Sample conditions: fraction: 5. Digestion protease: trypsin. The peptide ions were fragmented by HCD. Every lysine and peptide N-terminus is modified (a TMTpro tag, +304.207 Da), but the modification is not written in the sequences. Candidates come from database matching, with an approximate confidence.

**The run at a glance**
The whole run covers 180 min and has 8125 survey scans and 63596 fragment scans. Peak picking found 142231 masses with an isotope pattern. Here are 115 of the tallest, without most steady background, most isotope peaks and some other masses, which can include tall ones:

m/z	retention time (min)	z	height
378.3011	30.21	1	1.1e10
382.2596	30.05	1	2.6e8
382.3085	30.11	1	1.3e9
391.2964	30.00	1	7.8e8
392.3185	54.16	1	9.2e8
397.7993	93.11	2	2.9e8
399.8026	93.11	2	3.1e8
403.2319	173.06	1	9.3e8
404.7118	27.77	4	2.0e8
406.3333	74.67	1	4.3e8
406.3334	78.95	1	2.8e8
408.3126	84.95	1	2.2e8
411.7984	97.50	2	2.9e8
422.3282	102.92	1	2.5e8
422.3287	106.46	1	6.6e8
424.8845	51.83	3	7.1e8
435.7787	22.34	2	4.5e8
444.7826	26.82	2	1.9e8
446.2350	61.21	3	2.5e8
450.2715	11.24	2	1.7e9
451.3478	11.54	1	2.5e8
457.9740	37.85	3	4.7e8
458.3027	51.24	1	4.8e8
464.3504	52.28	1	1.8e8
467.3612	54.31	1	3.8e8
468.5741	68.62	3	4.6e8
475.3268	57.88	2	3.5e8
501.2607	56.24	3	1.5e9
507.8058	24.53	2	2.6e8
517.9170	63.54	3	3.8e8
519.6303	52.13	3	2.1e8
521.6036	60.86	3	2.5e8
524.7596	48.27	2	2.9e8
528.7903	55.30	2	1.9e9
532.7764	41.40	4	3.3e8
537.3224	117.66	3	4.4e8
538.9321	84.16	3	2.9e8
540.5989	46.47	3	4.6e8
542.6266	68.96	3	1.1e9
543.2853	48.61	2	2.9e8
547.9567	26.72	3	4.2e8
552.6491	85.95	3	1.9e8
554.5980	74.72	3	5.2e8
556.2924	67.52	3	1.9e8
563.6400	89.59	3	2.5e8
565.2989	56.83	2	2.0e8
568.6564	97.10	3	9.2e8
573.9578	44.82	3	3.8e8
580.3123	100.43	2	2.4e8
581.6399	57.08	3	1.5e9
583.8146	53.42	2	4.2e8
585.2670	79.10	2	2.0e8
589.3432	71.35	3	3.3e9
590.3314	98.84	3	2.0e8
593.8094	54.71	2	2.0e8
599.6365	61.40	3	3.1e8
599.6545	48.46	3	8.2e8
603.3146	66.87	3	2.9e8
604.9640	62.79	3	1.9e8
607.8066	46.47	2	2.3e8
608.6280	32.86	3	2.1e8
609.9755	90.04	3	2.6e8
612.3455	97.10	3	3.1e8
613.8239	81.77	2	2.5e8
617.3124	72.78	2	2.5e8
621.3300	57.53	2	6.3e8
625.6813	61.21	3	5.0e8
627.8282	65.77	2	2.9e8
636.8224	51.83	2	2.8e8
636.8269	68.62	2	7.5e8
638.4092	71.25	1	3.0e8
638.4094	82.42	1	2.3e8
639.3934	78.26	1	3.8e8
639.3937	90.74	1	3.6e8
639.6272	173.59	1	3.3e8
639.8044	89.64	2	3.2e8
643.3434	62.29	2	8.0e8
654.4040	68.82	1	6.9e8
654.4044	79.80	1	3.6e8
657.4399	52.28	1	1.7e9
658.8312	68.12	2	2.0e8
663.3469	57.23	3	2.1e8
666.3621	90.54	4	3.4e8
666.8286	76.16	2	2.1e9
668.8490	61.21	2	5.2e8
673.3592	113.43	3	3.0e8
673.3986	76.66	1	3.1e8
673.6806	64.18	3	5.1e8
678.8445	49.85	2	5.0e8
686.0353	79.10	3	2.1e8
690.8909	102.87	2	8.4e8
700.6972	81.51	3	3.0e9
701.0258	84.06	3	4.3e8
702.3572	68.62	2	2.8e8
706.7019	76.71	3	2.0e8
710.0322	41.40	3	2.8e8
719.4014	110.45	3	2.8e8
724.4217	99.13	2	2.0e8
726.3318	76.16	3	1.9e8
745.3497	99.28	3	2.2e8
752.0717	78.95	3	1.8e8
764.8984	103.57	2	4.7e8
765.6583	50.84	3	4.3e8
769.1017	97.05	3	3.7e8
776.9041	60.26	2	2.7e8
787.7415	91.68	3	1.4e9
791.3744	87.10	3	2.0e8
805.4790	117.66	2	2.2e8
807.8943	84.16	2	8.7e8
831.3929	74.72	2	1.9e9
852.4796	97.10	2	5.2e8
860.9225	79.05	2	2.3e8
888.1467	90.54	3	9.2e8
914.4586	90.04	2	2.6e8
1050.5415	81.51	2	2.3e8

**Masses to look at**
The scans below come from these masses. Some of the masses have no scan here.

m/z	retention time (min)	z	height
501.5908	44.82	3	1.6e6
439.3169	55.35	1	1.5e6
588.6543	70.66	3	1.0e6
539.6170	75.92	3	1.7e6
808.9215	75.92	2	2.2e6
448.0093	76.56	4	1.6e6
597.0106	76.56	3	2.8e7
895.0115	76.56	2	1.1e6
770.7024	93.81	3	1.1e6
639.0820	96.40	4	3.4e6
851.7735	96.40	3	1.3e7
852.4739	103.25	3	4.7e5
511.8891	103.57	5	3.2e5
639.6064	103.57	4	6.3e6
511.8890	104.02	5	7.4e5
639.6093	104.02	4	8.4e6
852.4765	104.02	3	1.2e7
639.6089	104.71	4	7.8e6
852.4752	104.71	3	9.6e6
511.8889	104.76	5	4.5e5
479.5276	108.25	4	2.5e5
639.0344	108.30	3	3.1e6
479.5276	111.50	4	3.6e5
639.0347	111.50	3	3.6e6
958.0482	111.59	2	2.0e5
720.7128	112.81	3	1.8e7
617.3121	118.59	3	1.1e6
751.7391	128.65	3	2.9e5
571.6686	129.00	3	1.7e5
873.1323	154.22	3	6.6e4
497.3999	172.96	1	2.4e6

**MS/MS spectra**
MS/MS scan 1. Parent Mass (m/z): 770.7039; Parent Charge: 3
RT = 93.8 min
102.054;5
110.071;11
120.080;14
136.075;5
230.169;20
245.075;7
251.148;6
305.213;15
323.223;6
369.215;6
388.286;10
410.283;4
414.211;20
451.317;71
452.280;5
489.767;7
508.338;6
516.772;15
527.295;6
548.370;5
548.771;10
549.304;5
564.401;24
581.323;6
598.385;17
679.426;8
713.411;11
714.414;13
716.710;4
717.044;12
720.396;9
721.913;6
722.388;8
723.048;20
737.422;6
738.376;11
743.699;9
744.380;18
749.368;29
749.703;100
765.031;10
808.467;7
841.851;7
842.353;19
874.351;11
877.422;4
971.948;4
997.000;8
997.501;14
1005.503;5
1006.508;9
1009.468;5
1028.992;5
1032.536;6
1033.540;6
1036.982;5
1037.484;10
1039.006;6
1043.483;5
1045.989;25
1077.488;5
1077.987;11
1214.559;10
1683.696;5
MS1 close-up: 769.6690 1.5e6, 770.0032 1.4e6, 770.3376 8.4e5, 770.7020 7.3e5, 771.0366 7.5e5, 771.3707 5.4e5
Plausible peptides:
1. FERPM(ox)DY(ph)YEDLK - weak
2. FERPM(ox)DYY(ph)EDLK - weak
Fragment annotation (top candidate): y1 at 451.317, y2 at 564.401, y3 at 679.426, y4 at 808.467, y6 at 1214.559, b1 at 452.280, b2 at 581.323, b3 at 737.422, b3^2 at 369.215, b6^2 at 548.771, b3-NH3 at 720.396, b6-CH4SO at 1032.536, parent-CH4SO^3 at 749.368, parent-NH3^3 at 765.031, immonium E at 102.054, immonium F at 120.080, immonium Y at 136.075, tag ion at 305.213, b6-CH4SO+i at 1033.540

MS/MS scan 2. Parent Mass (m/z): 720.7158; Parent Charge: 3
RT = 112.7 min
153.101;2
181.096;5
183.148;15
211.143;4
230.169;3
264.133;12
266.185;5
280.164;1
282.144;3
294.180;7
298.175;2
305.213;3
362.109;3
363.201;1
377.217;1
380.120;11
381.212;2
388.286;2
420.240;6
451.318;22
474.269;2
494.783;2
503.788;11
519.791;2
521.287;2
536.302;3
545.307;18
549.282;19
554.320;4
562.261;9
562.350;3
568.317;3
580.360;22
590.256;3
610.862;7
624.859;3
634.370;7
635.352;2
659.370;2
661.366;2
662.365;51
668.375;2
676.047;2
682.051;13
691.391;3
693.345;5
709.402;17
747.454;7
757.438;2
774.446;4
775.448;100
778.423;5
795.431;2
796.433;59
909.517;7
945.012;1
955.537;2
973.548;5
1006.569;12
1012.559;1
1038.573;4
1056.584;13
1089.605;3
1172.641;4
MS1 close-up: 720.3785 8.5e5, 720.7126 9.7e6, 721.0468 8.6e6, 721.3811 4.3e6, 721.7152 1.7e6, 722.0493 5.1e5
Plausible peptides:
1. DEILPTTPIS(ph)EQ(deam)K - moderate
Fragment annotation: y1 at 451.318, y2 at 580.360, y3 at 709.402, y9^2 at 693.345, b1 at 420.240, b2 at 549.282, b3 at 662.365, b4 at 775.448, b6 at 973.548, y2-H2O at 562.350, y3-H2O at 691.391, y4-H3PO4 at 778.423, y6-H3PO4^2 at 494.783, y7-H3PO4 at 1089.605, y7-H3PO4^2 at 545.307, b4-H2O at 757.438, b6-H2O at 955.537, b7-H2O at 1056.584, a2 at 521.287, a3 at 634.370, a4 at 747.454, internal LP-CO at 183.148, internal LP at 211.143, tag ion at 305.213

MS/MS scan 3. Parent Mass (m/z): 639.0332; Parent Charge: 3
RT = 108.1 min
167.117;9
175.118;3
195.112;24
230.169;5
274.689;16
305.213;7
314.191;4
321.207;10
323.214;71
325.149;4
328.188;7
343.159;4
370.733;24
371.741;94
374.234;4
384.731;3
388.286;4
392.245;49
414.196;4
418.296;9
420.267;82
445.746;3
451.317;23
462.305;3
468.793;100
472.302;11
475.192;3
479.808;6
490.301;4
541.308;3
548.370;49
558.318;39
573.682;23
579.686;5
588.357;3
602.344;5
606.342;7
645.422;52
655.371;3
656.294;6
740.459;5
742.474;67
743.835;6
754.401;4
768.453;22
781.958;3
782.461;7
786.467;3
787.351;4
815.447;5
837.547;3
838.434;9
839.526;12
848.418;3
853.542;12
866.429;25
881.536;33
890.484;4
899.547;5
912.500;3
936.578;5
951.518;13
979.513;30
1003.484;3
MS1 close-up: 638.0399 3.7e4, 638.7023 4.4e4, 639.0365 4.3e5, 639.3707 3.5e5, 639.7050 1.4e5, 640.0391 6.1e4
Plausible peptides:
1. SPS(ph)PLLPPPPPK - very strong
Fragment annotation: y1 at 451.317, y2 at 548.370, y2^2 at 274.689, y3 at 645.422, y3^2 at 323.214, y4 at 742.474, y4^2 at 371.741, y5 at 839.526, y5^2 at 420.267, y6 at 936.578, y6^2 at 468.793, b1 at 392.245, b3 at 656.294, b5 at 866.429, b6 at 979.513, b3-H3PO4 at 558.318, b4-H3PO4 at 655.371, b5-H3PO4 at 768.453, b5-H2O at 848.418, b6-H3PO4 at 881.536, a5 at 838.434, a6 at 951.518, internal PP-CO at 167.117, internal PP at 195.112, internal PS(ph)PL at 475.192, tag ion at 305.213

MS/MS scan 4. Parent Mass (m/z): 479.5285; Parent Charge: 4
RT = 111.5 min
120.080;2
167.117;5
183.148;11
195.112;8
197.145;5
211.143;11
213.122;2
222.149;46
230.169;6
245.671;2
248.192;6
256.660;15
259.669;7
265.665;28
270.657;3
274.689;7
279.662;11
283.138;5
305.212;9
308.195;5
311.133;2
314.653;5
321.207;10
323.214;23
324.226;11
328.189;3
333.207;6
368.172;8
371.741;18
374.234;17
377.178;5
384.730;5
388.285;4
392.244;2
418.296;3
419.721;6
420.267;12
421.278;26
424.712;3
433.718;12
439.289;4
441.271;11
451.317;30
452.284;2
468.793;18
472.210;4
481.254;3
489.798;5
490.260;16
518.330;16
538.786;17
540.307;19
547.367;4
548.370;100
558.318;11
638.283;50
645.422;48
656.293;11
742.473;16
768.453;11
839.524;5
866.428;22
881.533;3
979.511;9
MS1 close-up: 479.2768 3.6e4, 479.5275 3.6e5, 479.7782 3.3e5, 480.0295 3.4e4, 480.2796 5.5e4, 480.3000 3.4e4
The same neutral mass as scan 3, at another charge, but 3 min later. A modification may sit on another residue here, which would move the fragments between the two sites. The peaks in common include scan 3's y2^2, y3, y3^2, y4, y4^2, y5, y5^2 and y6^2.
Plausible peptides:
1. S(ph)PSPLLPPPPPK - very strong
Fragment annotation: y1 at 451.317, y2 at 548.370, y2^2 at 274.689, y3 at 645.422, y3^2 at 323.214, y4 at 742.473, y4^2 at 371.741, y5 at 839.524, y5^2 at 420.267, y6^2 at 468.793, b1 at 472.210, b3 at 656.293, b5 at 866.428, b6 at 979.511, b3-H3PO4 at 558.318, b3-H2O at 638.283, b5-H3PO4 at 768.453, b6-H3PO4 at 881.533, internal PP-CO at 167.117, internal PL-CO at 183.148, internal PP at 195.112, internal PL at 211.143, internal LPP at 308.195, internal PLL at 324.226, internal PLLP at 421.278, internal PLLPP at 518.330, tag ion at 305.212

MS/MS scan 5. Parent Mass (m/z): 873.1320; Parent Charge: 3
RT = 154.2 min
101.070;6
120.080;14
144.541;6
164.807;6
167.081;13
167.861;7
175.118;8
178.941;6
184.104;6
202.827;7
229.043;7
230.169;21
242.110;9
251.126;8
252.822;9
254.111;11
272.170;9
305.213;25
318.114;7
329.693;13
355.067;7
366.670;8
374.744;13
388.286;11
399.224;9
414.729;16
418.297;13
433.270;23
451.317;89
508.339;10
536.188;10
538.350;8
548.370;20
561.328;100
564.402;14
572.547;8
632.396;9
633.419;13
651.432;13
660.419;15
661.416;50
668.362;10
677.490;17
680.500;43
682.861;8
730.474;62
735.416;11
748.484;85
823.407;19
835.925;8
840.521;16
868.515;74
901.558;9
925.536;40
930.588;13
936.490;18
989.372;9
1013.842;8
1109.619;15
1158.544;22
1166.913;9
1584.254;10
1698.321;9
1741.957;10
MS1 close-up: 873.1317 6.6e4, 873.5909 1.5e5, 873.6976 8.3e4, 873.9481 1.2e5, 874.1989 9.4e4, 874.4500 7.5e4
Plausible peptides:
1. QQPPLGPSSS(ph)LLS(ph)LPSLK - weak
2. QQPPLGPSS(ph)SLLS(ph)LPSLK - weak
Fragment annotation (top candidate): y1 at 451.317, y2 at 564.402, y3 at 651.432, y4 at 748.484, y4^2 at 374.744, b1 at 433.270, b2 at 561.328, b5 at 868.515, b6 at 925.536, b8 at 1109.619, y3-H2O at 633.419, y4-H2O at 730.474, y6-H3PO4 at 930.588, a5 at 840.521, internal GPS at 242.110, immonium Q at 101.070, tag ion at 305.213

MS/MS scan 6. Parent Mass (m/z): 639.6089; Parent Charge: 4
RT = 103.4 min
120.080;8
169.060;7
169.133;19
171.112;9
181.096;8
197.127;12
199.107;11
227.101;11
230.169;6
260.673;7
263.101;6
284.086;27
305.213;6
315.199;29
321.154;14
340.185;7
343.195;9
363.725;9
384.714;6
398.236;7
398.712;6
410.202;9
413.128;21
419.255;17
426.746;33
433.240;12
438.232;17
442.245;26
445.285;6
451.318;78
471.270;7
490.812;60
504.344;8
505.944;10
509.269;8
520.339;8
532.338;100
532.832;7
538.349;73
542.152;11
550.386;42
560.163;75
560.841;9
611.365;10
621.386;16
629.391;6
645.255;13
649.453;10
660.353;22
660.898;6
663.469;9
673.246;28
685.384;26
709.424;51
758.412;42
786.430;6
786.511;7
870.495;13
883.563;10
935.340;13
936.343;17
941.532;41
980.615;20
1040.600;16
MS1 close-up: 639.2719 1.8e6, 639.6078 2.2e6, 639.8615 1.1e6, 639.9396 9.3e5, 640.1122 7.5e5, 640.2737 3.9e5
Plausible peptides:
1. NLPPSGAVPVTGT(ph)PPHVVK - strong
Fragment annotation: y1 at 451.318, y2 at 550.386, y3 at 649.453, y4 at 786.511, y5 at 883.563, y6 at 980.615, y6^2 at 490.812, y9^2 at 660.353, y11^2 at 758.412, y11^3 at 505.944, b1 at 419.255, b2 at 532.338, b3 at 629.391, b6 at 870.495, b7 at 941.532, b8 at 1040.600, y8-H3PO4^2 at 560.841, y9-H3PO4^2 at 611.365, y10-H3PO4^2 at 660.898, a2 at 504.344, internal VP-CO at 169.133, internal AV at 171.112, internal VP at 197.127, internal PPSGA at 410.202, internal PPSGAV at 509.269, tag ion at 305.213

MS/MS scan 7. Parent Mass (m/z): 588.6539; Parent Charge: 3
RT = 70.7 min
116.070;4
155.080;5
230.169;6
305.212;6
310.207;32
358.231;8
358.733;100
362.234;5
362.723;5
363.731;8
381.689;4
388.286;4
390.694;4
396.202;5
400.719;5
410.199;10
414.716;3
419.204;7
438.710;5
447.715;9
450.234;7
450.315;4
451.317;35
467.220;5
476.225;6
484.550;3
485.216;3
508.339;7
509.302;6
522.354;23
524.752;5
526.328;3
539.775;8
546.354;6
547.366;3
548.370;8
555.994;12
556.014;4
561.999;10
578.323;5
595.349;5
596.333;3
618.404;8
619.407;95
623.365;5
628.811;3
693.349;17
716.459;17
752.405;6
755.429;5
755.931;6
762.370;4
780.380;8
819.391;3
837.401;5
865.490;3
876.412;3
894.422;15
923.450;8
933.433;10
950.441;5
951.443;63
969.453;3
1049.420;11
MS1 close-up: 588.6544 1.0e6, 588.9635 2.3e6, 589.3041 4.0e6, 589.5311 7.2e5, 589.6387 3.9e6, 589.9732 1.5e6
Plausible peptides:
1. RSS(ph)LAIEDGK - very weak
2. RS(ph)SLAIEDGK - very weak
Fragment annotation (top candidate): y1 at 451.317, y2 at 508.339, y3 at 623.365, y4 at 752.405, y5 at 865.490, b4^2 at 414.716, b5^2 at 450.234, b8^2 at 628.811, parent-H3PO4^3 at 555.994, tag ion at 305.212

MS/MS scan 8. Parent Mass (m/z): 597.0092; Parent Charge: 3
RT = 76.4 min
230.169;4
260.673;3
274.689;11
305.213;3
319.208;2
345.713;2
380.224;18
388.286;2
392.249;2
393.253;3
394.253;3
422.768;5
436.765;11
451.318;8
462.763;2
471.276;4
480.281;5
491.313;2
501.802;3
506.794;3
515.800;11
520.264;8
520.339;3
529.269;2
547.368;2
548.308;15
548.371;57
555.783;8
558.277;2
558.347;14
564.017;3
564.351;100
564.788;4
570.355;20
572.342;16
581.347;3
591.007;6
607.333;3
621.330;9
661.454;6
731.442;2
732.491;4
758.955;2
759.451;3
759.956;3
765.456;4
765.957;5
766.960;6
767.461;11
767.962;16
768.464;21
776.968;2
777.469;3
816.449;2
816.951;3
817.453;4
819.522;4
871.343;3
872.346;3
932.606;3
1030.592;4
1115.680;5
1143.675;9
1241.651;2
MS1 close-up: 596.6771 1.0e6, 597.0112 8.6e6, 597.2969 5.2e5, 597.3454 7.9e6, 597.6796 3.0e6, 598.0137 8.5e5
Plausible peptides:
1. RTQS(ph)LSALPK - strong
Fragment annotation: y1 at 451.318, y2 at 548.371, y2^2 at 274.689, y3 at 661.454, y4 at 732.491, y5 at 819.522, y6 at 932.606, b3^2 at 345.713, b6^2 at 529.269, b7^2 at 564.788, b8 at 1241.651, b8^2 at 621.330, b4-H3PO4^2 at 380.224, b5-H3PO4^2 at 436.765, b6-H3PO4^2 at 480.281, b6-H2O^2 at 520.264, b7-H3PO4 at 1030.592, b7-H3PO4^2 at 515.800, b7-H2O^2 at 555.783, b8-H3PO4 at 1143.675, b8-H3PO4^2 at 572.342, parent-H3PO4^3 at 564.351, parent-H2O^3 at 591.007, tag ion at 305.213

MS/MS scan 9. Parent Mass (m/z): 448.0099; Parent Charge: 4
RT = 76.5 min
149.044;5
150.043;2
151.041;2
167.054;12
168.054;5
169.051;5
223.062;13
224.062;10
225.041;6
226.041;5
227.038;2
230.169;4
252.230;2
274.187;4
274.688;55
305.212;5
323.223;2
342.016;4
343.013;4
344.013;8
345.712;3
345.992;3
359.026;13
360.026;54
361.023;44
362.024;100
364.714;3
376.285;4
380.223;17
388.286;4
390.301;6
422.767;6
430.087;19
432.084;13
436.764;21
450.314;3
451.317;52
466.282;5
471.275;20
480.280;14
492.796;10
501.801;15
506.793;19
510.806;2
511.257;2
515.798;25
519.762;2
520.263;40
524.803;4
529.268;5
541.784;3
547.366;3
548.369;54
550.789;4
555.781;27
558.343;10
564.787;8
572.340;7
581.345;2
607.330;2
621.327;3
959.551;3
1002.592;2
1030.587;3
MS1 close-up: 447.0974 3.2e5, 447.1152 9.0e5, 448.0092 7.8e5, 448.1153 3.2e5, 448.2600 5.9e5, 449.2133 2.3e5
Same neutral mass as scan 8, at another charge and at about the same time. Recurring here: that scan's b3^2, b6^2, b7^2, b8^2, y1, y2 and y2^2.
Plausible peptides:
1. RTQS(ph)LSALPK - strong
Fragment annotation: y1 at 451.317, y2 at 548.369, y2^2 at 274.688, b3^2 at 345.712, b6^2 at 529.268, b7^2 at 564.787, b8^2 at 621.327, b4-H3PO4^2 at 380.223, b5-H3PO4^2 at 436.764, b6-H3PO4 at 959.551, b6-H3PO4^2 at 480.280, b6-H2O^2 at 520.263, b7-H3PO4 at 1030.587, b7-H3PO4^2 at 515.798, b7-H2O^2 at 555.781, b8-H3PO4^2 at 572.340, tag ion at 305.212

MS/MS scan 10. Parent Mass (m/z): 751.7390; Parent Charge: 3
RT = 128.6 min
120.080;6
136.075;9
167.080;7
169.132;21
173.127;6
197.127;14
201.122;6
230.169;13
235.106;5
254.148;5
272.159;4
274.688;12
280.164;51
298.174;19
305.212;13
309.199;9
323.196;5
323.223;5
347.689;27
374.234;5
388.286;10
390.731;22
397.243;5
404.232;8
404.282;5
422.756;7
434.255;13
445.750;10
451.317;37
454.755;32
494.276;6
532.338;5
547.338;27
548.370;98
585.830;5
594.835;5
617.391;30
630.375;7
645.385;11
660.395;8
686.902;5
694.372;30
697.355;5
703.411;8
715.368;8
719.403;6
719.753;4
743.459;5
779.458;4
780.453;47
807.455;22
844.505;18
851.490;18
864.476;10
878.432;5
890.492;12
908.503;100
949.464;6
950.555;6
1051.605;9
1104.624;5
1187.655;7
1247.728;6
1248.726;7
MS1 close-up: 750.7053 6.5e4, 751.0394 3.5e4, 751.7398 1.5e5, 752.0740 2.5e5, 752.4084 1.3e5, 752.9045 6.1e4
Plausible peptides:
1. EIM(ox)LTPVTVAYS(ph)PK - very strong
Fragment annotation: y1 at 451.317, y2 at 548.370, y2^2 at 274.688, y3 at 715.368, y4 at 878.432, y5 at 949.464, b1 at 434.255, b2 at 547.338, b3 at 694.372, b4 at 807.455, b5 at 908.503, b7 at 1104.624, y3-H3PO4 at 617.391, y3-H2O at 697.355, y3-H3PO4^2 at 309.199, y4-H3PO4 at 780.453, y4-H3PO4^2 at 390.731, y5-H3PO4 at 851.490, y6-H3PO4 at 950.555, y7-H3PO4 at 1051.605, y9-H3PO4 at 1247.728, b3-CH4SO at 630.375, b4-CH4SO at 743.459, b5-CH4SO at 844.505, b5-H2O at 890.492, b8-H2O at 1187.655, a4 at 779.458, internal PV-CO at 169.132, internal VT-CO at 173.127, internal PV at 197.127, internal VT at 201.122, internal AY at 235.106, internal TVA-H2O at 254.148, internal TVA at 272.159, internal TPV-H2O at 280.164, internal TPV at 298.174, internal PVTV at 397.243, immonium Y at 136.075, tag ion at 305.212, y9-H3PO4+i at 1248.726

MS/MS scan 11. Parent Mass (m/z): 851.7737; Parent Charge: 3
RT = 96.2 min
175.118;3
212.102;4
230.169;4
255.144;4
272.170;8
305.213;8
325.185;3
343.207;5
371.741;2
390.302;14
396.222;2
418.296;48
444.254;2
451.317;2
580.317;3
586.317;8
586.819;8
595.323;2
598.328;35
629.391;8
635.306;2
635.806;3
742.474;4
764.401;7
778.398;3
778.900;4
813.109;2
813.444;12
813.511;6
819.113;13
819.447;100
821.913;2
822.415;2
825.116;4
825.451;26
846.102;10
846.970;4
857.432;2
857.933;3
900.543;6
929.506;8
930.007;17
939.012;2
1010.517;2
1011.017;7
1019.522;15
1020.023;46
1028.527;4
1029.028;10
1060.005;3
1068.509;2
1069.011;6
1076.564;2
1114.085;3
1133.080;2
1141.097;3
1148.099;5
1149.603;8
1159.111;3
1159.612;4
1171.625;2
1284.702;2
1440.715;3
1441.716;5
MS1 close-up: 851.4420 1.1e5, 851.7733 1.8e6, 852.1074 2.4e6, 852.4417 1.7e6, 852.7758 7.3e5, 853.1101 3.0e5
Plausible peptides:
1. LPNLASPSAEGPPRPS(ph)PGTAPR - very strong
Fragment annotation: y1 at 175.118, y2 at 272.170, y3 at 343.207, y4 at 444.254, y6 at 598.328, y12^2 at 635.306, y21^2 at 1068.509, b1 at 418.296, b3 at 629.391, b4 at 742.474, b5 at 813.511, b6 at 900.543, b10 at 1284.702, y2-NH3 at 255.144, y6-H2O at 580.317, y8-H3PO4 at 764.401, y12-H3PO4 at 1171.625, y12-H3PO4^2 at 586.317, y16-H3PO4^2 at 778.398, y17-H3PO4^2 at 821.913, y18-H3PO4^2 at 857.432, y21-H3PO4^2 at 1019.522, y21-NH3^2 at 1060.005, b16-H3PO4^2 at 929.506, a1 at 390.302, parent-H3PO4^3 at 819.113, parent-NH3^3 at 846.102, internal PN at 212.102, internal PNL at 325.185, internal PNLA at 396.222, tag ion at 305.213, y12-H3PO4^2+i at 586.819, y12^2+i at 635.806, y16-H3PO4^2+i at 778.900, y17-H3PO4^2+i at 822.415, y18-H3PO4^2+i at 857.933, b16-H3PO4^2+i at 930.007

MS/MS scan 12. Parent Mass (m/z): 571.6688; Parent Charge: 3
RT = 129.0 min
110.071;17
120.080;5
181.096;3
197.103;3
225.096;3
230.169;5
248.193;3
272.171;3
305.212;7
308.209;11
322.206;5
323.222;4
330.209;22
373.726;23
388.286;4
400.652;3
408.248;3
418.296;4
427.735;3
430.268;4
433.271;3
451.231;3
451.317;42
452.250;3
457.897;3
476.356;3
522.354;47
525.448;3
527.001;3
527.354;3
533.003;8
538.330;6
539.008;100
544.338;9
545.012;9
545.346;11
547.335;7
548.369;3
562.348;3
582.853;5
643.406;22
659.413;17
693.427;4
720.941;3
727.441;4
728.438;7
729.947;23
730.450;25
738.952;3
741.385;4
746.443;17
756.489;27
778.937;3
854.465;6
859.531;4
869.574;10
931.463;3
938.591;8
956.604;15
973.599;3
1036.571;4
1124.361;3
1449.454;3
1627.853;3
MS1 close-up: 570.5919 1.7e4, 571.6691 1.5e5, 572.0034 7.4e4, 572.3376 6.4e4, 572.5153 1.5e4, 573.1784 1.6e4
Plausible peptides:
1. GLS(ph)VLLSHAK - strong
Fragment annotation: y1 at 451.317, y2 at 522.354, y3 at 659.413, y3^2 at 330.209, y4 at 746.443, y4^2 at 373.726, y5 at 859.531, y5^2 at 430.268, b4 at 741.385, b5 at 854.465, y4-H2O at 728.438, b3-H3PO4 at 544.338, b4-H3PO4 at 643.406, b5-H3PO4 at 756.489, b6-H3PO4 at 869.574, b7-H3PO4 at 956.604, b7-H2O at 1036.571, b8-H3PO4^2 at 547.335, b9-H3PO4^2 at 582.853, parent-H3PO4^3 at 539.008, internal SH-CO at 197.103, internal SH at 225.096, immonium H at 110.071, tag ion at 305.212

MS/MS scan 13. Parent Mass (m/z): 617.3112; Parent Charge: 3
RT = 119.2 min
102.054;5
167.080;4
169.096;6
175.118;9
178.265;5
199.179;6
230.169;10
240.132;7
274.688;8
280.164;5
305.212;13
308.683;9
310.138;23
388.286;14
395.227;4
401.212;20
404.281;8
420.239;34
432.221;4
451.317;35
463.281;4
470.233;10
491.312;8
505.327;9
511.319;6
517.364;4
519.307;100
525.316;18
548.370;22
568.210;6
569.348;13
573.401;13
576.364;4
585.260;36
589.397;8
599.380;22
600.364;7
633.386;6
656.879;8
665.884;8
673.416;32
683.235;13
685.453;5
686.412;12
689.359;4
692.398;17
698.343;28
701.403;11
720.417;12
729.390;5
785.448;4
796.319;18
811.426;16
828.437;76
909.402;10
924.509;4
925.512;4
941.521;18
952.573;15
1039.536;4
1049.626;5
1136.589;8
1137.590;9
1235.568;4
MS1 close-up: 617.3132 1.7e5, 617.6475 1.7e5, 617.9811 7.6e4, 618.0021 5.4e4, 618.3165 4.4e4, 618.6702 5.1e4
Plausible peptides:
1. DVPPDILLDS(ph)PER - very strong
Fragment annotation: y1 at 175.118, y3 at 401.212, y4 at 568.210, y5 at 683.235, y6 at 796.319, y7 at 909.402, b1 at 420.239, b2 at 519.307, b5 at 828.437, b6 at 941.521, y4-H3PO4 at 470.233, y5-H3PO4 at 585.260, y6-H3PO4 at 698.343, y7-H3PO4 at 811.426, y8-H3PO4 at 924.509, y9-H3PO4 at 1039.536, y10-H3PO4 at 1136.589, a2 at 491.312, internal PPD at 310.138, immonium E at 102.054, tag ion at 305.212, y8-H3PO4+i at 925.512, y10-H3PO4+i at 1137.590

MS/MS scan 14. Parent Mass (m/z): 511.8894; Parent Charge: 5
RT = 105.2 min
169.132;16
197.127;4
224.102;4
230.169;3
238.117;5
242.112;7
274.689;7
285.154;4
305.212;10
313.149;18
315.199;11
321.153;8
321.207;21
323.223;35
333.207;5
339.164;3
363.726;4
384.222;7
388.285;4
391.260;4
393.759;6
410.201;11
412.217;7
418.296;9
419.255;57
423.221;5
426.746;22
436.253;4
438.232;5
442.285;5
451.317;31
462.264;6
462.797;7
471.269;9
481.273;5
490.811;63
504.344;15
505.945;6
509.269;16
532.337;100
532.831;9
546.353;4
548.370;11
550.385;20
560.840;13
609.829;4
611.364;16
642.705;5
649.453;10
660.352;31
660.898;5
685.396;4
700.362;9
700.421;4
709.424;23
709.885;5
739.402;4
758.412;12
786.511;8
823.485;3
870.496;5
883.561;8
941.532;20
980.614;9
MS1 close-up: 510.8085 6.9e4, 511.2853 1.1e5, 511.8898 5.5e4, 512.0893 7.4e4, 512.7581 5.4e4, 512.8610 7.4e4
Same neutral mass as scan 6, in a different charge state, but 2 min later. Shared peaks include scan 6's y3, y4, y5, y6, y6^2, y9^2, y11^2 and y11^3.
Plausible peptides:
1. NLPPSGAVPVTGT(ph)PPHVVK - very strong
Fragment annotation: y1 at 451.317, y2 at 550.385, y3 at 649.453, y4 at 786.511, y4^2 at 393.759, y5 at 883.561, y5^2 at 442.285, y6 at 980.614, y6^2 at 490.811, y8^2 at 609.829, y9^2 at 660.352, y10^2 at 709.885, y11^2 at 758.412, y11^3 at 505.945, b1 at 419.255, b2 at 532.337, b6 at 870.496, b7 at 941.532, y8-H3PO4^2 at 560.840, y9-H3PO4^2 at 611.364, y10-H3PO4^2 at 660.898, a1 at 391.260, a2 at 504.344, internal VP-CO at 169.132, internal VP at 197.127, internal PSG-H2O at 224.102, internal PSG at 242.112, internal PSGA at 313.149, internal PPSG at 339.164, internal PPSGA at 410.201, internal PSGAV at 412.217, internal PPSGAV at 509.269, tag ion at 305.212

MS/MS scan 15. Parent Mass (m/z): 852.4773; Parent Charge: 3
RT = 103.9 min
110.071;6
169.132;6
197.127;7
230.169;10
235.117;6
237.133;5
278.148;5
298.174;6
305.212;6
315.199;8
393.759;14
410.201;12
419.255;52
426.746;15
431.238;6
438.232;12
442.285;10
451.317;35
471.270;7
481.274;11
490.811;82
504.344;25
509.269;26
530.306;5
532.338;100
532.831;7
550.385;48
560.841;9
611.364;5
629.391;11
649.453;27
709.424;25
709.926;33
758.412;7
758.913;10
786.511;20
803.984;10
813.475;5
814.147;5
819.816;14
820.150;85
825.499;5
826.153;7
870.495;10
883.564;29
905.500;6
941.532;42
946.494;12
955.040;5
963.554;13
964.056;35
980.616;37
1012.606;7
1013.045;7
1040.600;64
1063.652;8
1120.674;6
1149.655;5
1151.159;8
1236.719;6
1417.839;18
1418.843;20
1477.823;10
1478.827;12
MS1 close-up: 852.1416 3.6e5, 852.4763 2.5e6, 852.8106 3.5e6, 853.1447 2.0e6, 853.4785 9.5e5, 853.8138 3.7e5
The same neutral mass as scan 14, at another charge. The peaks in common include that scan's y3, y4, y4^2, y5, y5^2, y6, y6^2 and y11^2.
Plausible peptides:
1. NLPPSGAVPVTGT(ph)PPHVVK - very strong
Fragment annotation: y1 at 451.317, y2 at 550.385, y3 at 649.453, y4 at 786.511, y4^2 at 393.759, y5 at 883.564, y5^2 at 442.285, y6 at 980.616, y6^2 at 490.811, y11^2 at 758.412, b1 at 419.255, b2 at 532.338, b3 at 629.391, b5 at 813.475, b6 at 870.495, b7 at 941.532, b8 at 1040.600, b10 at 1236.719, y7-H3PO4 at 1063.652, y8-H3PO4 at 1120.674, y8-H3PO4^2 at 560.841, y9-H3PO4^2 at 611.364, y11-H3PO4 at 1417.839, y17-H3PO4^2 at 963.554, b13-H3PO4 at 1477.823, a2 at 504.344, a8 at 1012.606, parent-H3PO4^3 at 819.816, internal VP-CO at 169.132, internal VP at 197.127, internal PH at 235.117, internal HV at 237.133, internal PVT at 298.174, internal PPSGA at 410.201, internal PPHV at 431.238, internal PPSGAV at 509.269, internal PPHVV at 530.306, immonium H at 110.071, tag ion at 305.212, y11^2+i at 758.913, y11-H3PO4+i at 1418.843, b13-H3PO4+i at 1478.827

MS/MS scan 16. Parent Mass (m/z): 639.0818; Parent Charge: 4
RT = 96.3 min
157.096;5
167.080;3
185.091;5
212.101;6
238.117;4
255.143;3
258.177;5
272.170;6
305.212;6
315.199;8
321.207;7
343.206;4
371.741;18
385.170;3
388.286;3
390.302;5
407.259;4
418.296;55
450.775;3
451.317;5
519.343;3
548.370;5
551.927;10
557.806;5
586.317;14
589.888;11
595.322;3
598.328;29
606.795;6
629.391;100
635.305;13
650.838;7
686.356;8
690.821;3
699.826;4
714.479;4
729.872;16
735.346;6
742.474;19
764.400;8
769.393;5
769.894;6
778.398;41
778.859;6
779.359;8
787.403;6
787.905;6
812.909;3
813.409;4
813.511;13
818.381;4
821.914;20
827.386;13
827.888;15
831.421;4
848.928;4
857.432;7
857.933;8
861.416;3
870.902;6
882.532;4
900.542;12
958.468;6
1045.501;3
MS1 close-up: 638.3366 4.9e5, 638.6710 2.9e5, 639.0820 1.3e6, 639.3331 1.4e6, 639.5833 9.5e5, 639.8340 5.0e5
Same neutral mass as scan 11, in a different charge state and at about the same time. Recurring here: that scan's b3, b4, b5, b6, y2, y3, y6 and y12^2.
Plausible peptides:
1. LPNLASPSAEGPPRPS(ph)PGTAPR - strong
Fragment annotation: y2 at 272.170, y3 at 343.206, y6 at 598.328, y11^2 at 606.795, y12^2 at 635.305, y13^2 at 699.826, y14^2 at 735.346, y15^2 at 778.859, y16^2 at 827.386, y16^3 at 551.927, y17^2 at 870.902, b1 at 418.296, b3 at 629.391, b4 at 742.474, b5 at 813.511, b6 at 900.542, y2-NH3 at 255.143, y8-H3PO4 at 764.400, y11-H3PO4^2 at 557.806, y12-H3PO4^2 at 586.317, y13-H3PO4^2 at 650.838, y13-H2O^2 at 690.821, y14-H3PO4^2 at 686.356, y15-H3PO4^2 at 729.872, y16-H3PO4^2 at 778.398, y16-H2O^2 at 818.381, y17-H3PO4^2 at 821.914, y18-H3PO4^2 at 857.432, b6-H2O at 882.532, a1 at 390.302, a4 at 714.479, internal SP-CO at 157.096, internal SP-H2O at 167.080, internal SP at 185.091, internal PN at 212.101, internal PSAE at 385.170, tag ion at 305.212, y15^2+i at 779.359, y16^2+i at 827.888, y18-H3PO4^2+i at 857.933

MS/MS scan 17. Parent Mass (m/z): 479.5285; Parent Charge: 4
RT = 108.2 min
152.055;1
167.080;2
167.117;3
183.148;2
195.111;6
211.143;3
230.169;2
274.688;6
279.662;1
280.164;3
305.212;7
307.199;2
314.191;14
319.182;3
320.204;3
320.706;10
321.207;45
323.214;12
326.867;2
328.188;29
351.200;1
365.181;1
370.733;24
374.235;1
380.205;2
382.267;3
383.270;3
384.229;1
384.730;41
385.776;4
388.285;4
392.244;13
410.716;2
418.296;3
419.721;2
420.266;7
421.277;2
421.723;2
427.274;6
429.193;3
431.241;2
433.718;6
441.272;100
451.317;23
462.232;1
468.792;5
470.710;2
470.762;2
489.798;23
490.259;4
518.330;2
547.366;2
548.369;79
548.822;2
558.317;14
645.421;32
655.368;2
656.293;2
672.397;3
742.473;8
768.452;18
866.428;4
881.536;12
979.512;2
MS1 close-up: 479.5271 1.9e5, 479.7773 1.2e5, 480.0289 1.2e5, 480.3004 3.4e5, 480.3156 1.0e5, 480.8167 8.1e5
Same precursor as scan 4, but 3 min earlier. A modification may sit on another residue here, which would move the fragments between the two sites. The peaks in common include scan 4's y1, y2, y2^2, y3, y3^2, y4, y5^2 and y6^2.
Plausible peptides:
1. SPS(ph)PLLPPPPPK - strong
Fragment annotation: y1 at 451.317, y2 at 548.369, y2^2 at 274.688, y3 at 645.421, y3^2 at 323.214, y4 at 742.473, y5^2 at 420.266, y6^2 at 468.792, b1 at 392.244, b3 at 656.293, b5 at 866.428, b6 at 979.512, b3-H3PO4 at 558.317, b4-H3PO4 at 655.368, b5-H3PO4 at 768.452, b6-H3PO4 at 881.536, internal PLLP at 421.277, internal PLLPP at 518.330, tag ion at 305.212

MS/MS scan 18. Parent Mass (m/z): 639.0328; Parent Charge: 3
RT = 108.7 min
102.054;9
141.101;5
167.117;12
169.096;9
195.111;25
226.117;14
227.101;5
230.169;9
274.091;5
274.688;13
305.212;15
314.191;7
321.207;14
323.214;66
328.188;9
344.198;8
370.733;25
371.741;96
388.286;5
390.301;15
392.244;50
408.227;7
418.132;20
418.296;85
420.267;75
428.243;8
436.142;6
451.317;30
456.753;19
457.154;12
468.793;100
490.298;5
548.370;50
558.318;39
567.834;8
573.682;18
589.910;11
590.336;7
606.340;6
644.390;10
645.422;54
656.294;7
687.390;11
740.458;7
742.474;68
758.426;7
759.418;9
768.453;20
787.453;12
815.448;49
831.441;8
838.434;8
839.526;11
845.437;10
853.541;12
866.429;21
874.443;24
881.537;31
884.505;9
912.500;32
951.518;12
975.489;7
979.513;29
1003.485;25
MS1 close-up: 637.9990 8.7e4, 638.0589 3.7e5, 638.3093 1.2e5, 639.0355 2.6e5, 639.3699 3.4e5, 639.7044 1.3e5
Same precursor as scan 3. The peaks in common include that scan's y2^2, y3, y3^2, y4, y4^2, y5, y5^2 and y6^2.
Plausible peptides:
1. SPS(ph)PLLPPPPPK - very strong
Fragment annotation: y1 at 451.317, y2 at 548.370, y2^2 at 274.688, y3 at 645.422, y3^2 at 323.214, y4 at 742.474, y4^2 at 371.741, y5 at 839.526, y5^2 at 420.267, y6^2 at 468.793, b1 at 392.244, b3 at 656.294, b5 at 866.429, b6 at 979.513, b3-H3PO4 at 558.318, b5-H3PO4 at 768.453, b6-H3PO4 at 881.537, a5 at 838.434, a6 at 951.518, internal PP-CO at 167.117, internal PP at 195.111, tag ion at 305.212

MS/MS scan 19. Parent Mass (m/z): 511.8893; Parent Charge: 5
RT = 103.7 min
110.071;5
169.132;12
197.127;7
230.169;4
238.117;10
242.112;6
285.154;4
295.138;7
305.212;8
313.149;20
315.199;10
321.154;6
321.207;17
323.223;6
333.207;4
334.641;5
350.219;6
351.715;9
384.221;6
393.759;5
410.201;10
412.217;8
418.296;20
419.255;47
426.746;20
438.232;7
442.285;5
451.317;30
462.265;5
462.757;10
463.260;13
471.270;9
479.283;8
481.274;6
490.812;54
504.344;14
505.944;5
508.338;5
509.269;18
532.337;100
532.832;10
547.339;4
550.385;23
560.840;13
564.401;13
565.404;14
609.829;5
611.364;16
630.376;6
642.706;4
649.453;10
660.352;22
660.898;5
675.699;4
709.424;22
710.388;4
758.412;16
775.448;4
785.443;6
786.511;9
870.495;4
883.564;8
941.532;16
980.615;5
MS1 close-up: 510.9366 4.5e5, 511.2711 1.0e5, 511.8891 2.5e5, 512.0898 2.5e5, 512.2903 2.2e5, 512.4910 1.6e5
The same neutral mass as scan 15, in a different charge state and at about the same time. Shared peaks include scan 15's y3, y4, y4^2, y5, y5^2, y6, y6^2 and y11^2.
Plausible peptides:
1. NLPPSGAVPVTGT(ph)PPHVVK - very strong
Fragment annotation: y1 at 451.317, y2 at 550.385, y3 at 649.453, y4 at 786.511, y4^2 at 393.759, y5 at 883.564, y5^2 at 442.285, y6 at 980.615, y6^2 at 490.812, y8^2 at 609.829, y9^2 at 660.352, y11^2 at 758.412, y11^3 at 505.944, b1 at 419.255, b2 at 532.337, b6 at 870.495, b7 at 941.532, y8-H3PO4^2 at 560.840, y9-H3PO4^2 at 611.364, y10-H3PO4^2 at 660.898, a2 at 504.344, internal VP-CO at 169.132, internal VP at 197.127, internal PSG at 242.112, internal PSGA at 313.149, internal PPSGA at 410.201, internal PSGAV at 412.217, internal PPSGAV at 509.269, immonium H at 110.071, tag ion at 305.212

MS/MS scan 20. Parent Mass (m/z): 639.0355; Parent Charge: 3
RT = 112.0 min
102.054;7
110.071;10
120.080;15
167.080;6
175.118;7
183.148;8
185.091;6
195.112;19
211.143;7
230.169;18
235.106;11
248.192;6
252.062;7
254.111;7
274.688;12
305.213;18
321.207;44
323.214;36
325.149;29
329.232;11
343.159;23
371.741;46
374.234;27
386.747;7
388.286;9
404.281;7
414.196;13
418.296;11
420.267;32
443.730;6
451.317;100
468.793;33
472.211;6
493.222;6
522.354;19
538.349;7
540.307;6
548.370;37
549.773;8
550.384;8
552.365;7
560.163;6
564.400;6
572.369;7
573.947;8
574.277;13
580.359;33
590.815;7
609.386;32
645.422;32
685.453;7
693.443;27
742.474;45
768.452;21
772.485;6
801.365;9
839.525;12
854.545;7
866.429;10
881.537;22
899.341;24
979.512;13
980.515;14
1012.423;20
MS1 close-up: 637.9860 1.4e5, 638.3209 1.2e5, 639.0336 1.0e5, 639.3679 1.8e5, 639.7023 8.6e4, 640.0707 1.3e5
Same neutral mass as scan 4, in a different charge state and at about the same time. Shared peaks include scan 4's y2^2, y3, y3^2, y4, y4^2, y5, y5^2 and y6^2.
Plausible peptides:
1. S(ph)PSPLLPPPPPK - strong
2. SPS(ph)PLLPPPPPK - very weak
Fragment annotation (top candidate): y1 at 451.317, y2 at 548.370, y2^2 at 274.688, y3 at 645.422, y3^2 at 323.214, y4 at 742.474, y4^2 at 371.741, y5 at 839.525, y5^2 at 420.267, y6^2 at 468.793, b1 at 472.211, b5 at 866.429, b6 at 979.512, b5-H3PO4 at 768.452, b6-H3PO4 at 881.537, internal PS-H2O at 167.080, internal PL-CO at 183.148, internal PS at 185.091, internal PP at 195.112, internal PL at 211.143, tag ion at 305.213, b6+i at 980.515

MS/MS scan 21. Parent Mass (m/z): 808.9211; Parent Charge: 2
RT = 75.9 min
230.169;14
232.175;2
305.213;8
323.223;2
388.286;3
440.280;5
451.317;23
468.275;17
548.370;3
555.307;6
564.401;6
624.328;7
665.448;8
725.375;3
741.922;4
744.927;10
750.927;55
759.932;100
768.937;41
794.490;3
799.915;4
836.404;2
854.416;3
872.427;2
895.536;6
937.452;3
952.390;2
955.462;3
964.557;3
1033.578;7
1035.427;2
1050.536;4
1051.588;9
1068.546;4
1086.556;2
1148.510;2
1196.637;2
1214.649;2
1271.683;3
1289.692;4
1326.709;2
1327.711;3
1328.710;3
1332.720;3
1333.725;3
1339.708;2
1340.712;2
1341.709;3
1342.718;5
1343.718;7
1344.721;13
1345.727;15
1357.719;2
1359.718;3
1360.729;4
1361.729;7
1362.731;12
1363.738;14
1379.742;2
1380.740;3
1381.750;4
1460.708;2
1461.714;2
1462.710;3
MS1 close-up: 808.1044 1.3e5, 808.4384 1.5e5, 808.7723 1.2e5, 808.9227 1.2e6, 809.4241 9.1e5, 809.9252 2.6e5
Plausible peptides:
1. YSS(ph)TETLK - very strong
Fragment annotation: y1 at 451.317, y2 at 564.401, y3 at 665.448, y4 at 794.490, y5 at 895.536, b1 at 468.275, b2 at 555.307, b5 at 952.390, y6-H3PO4 at 964.557, y7-H3PO4 at 1051.588, b3-H3PO4 at 624.328, b4-H3PO4 at 725.375, b5-H3PO4 at 854.416, b6-H3PO4 at 955.462, b6-H2O at 1035.427, b7-H3PO4 at 1068.546, b7-H2O at 1148.510, a1 at 440.280, parent-H3PO4^2 at 759.932, parent-H2O^2 at 799.915, tag ion at 305.213

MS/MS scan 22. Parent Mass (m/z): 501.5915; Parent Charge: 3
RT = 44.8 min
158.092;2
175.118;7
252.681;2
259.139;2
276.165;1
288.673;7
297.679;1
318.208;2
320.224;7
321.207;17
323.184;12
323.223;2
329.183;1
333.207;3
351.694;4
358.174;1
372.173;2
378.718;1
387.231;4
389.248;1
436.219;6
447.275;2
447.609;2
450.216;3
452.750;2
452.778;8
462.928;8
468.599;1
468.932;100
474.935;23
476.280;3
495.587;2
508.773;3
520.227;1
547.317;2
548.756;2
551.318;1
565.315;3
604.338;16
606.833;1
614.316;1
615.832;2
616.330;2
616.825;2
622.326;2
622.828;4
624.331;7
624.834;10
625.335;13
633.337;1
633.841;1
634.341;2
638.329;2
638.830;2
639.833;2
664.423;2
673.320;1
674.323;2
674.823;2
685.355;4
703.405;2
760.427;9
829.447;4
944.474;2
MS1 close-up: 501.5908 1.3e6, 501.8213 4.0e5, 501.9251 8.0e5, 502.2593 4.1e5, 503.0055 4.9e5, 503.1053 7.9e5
Plausible peptides:
1. RDS(ph)GVGASLTR - very strong
Fragment annotation: y1 at 175.118, y2 at 276.165, y3 at 389.248, y4 at 476.280, y5 at 547.317, y6 at 604.338, y7 at 703.405, y8 at 760.427, b2^2 at 288.673, b3^2 at 372.173, b5^2 at 450.216, y1-NH3 at 158.092, y2-NH3 at 259.139, y9-H3PO4 at 829.447, y10-H3PO4 at 944.474, b3-H3PO4^2 at 323.184, b4-H3PO4^2 at 351.694, b8-H3PO4^2 at 508.773, b8-H2O^2 at 548.756, b9-H3PO4^2 at 565.315, b10-H3PO4^2 at 615.832, parent-H3PO4^3 at 468.932, parent-H2O^3 at 495.587, b10-H3PO4^2+i at 616.330

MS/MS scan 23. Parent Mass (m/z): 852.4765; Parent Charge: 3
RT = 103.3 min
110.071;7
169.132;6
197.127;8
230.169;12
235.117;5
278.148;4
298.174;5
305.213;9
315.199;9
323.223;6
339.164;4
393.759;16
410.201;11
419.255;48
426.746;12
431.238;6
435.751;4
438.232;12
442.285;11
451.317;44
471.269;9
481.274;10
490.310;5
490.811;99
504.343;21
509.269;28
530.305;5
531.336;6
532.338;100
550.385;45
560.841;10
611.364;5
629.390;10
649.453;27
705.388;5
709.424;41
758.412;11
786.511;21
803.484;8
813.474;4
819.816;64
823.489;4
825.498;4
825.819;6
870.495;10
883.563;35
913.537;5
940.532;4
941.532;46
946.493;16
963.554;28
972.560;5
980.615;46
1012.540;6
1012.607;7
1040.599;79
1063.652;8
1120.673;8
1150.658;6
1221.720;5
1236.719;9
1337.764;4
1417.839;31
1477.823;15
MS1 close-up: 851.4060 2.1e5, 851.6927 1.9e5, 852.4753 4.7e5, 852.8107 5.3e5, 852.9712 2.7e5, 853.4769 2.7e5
The same neutral mass as scan 6, at another charge and at about the same time. The peaks in common include that scan's y1, y2, y3, y4, y5, y6, y6^2 and y11^2.
Plausible peptides:
1. NLPPSGAVPVTGT(ph)PPHVVK - very strong
Fragment annotation: y1 at 451.317, y2 at 550.385, y3 at 649.453, y4 at 786.511, y4^2 at 393.759, y5 at 883.563, y5^2 at 442.285, y6 at 980.615, y6^2 at 490.811, y11^2 at 758.412, y17^2 at 1012.540, b1 at 419.255, b2 at 532.338, b3 at 629.390, b5 at 813.474, b6 at 870.495, b7 at 941.532, b8 at 1040.599, b10 at 1236.719, b11 at 1337.764, y7-H3PO4 at 1063.652, y8-H3PO4 at 1120.673, y8-H3PO4^2 at 560.841, y9-H3PO4 at 1221.720, y9-H3PO4^2 at 611.364, y11-H3PO4 at 1417.839, y17-H3PO4^2 at 963.554, b13-H3PO4 at 1477.823, a2 at 504.343, a7 at 913.537, a8 at 1012.607, parent-H3PO4^3 at 819.816, internal VP-CO at 169.132, internal VP at 197.127, internal PH at 235.117, internal PVT at 298.174, internal PPSG at 339.164, internal PPSGA at 410.201, internal PPHV at 431.238, internal PPSGAV at 509.269, internal PPHVV at 530.305, immonium H at 110.071, tag ion at 305.213

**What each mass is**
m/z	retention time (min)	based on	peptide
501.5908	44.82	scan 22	RDS(ph)GVGASLTR
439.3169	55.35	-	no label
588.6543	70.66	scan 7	RSS(ph)LAIEDGK (only a guess)
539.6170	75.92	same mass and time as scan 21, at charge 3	YSS(ph)TETLK
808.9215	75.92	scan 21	YSS(ph)TETLK
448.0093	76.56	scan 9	RTQS(ph)LSALPK
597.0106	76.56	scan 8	RTQS(ph)LSALPK
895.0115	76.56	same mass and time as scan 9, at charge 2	RTQS(ph)LSALPK
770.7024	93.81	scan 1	FERPM(ox)DY(ph)YEDLK (site uncertain)
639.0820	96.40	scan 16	LPNLASPSAEGPPRPS(ph)PGTAPR
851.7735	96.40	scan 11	LPNLASPSAEGPPRPS(ph)PGTAPR
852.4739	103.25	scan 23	NLPPSGAVPVTGT(ph)PPHVVK
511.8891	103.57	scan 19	NLPPSGAVPVTGT(ph)PPHVVK
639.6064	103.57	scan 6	NLPPSGAVPVTGT(ph)PPHVVK
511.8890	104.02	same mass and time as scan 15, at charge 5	NLPPSGAVPVTGT(ph)PPHVVK
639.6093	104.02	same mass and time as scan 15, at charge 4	NLPPSGAVPVTGT(ph)PPHVVK
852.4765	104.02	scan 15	NLPPSGAVPVTGT(ph)PPHVVK
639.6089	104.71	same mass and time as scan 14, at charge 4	NLPPSGAVPVTGT(ph)PPHVVK
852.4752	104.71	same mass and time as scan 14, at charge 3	NLPPSGAVPVTGT(ph)PPHVVK
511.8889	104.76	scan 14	NLPPSGAVPVTGT(ph)PPHVVK
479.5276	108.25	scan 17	SPS(ph)PLLPPPPPK
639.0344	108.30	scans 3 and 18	SPS(ph)PLLPPPPPK
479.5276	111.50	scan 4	S(ph)PSPLLPPPPPK
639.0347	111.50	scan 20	S(ph)PSPLLPPPPPK (site uncertain)
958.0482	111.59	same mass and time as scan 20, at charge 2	S(ph)PSPLLPPPPPK (site uncertain)
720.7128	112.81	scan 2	DEILPTTPIS(ph)EQ(deam)K (uncertain)
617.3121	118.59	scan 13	DVPPDILLDS(ph)PER
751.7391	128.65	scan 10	EIM(ox)LTPVTVAYS(ph)PK
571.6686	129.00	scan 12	GLS(ph)VLLSHAK
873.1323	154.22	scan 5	QQPPLGPSSS(ph)LLS(ph)LPSLK (site uncertain)
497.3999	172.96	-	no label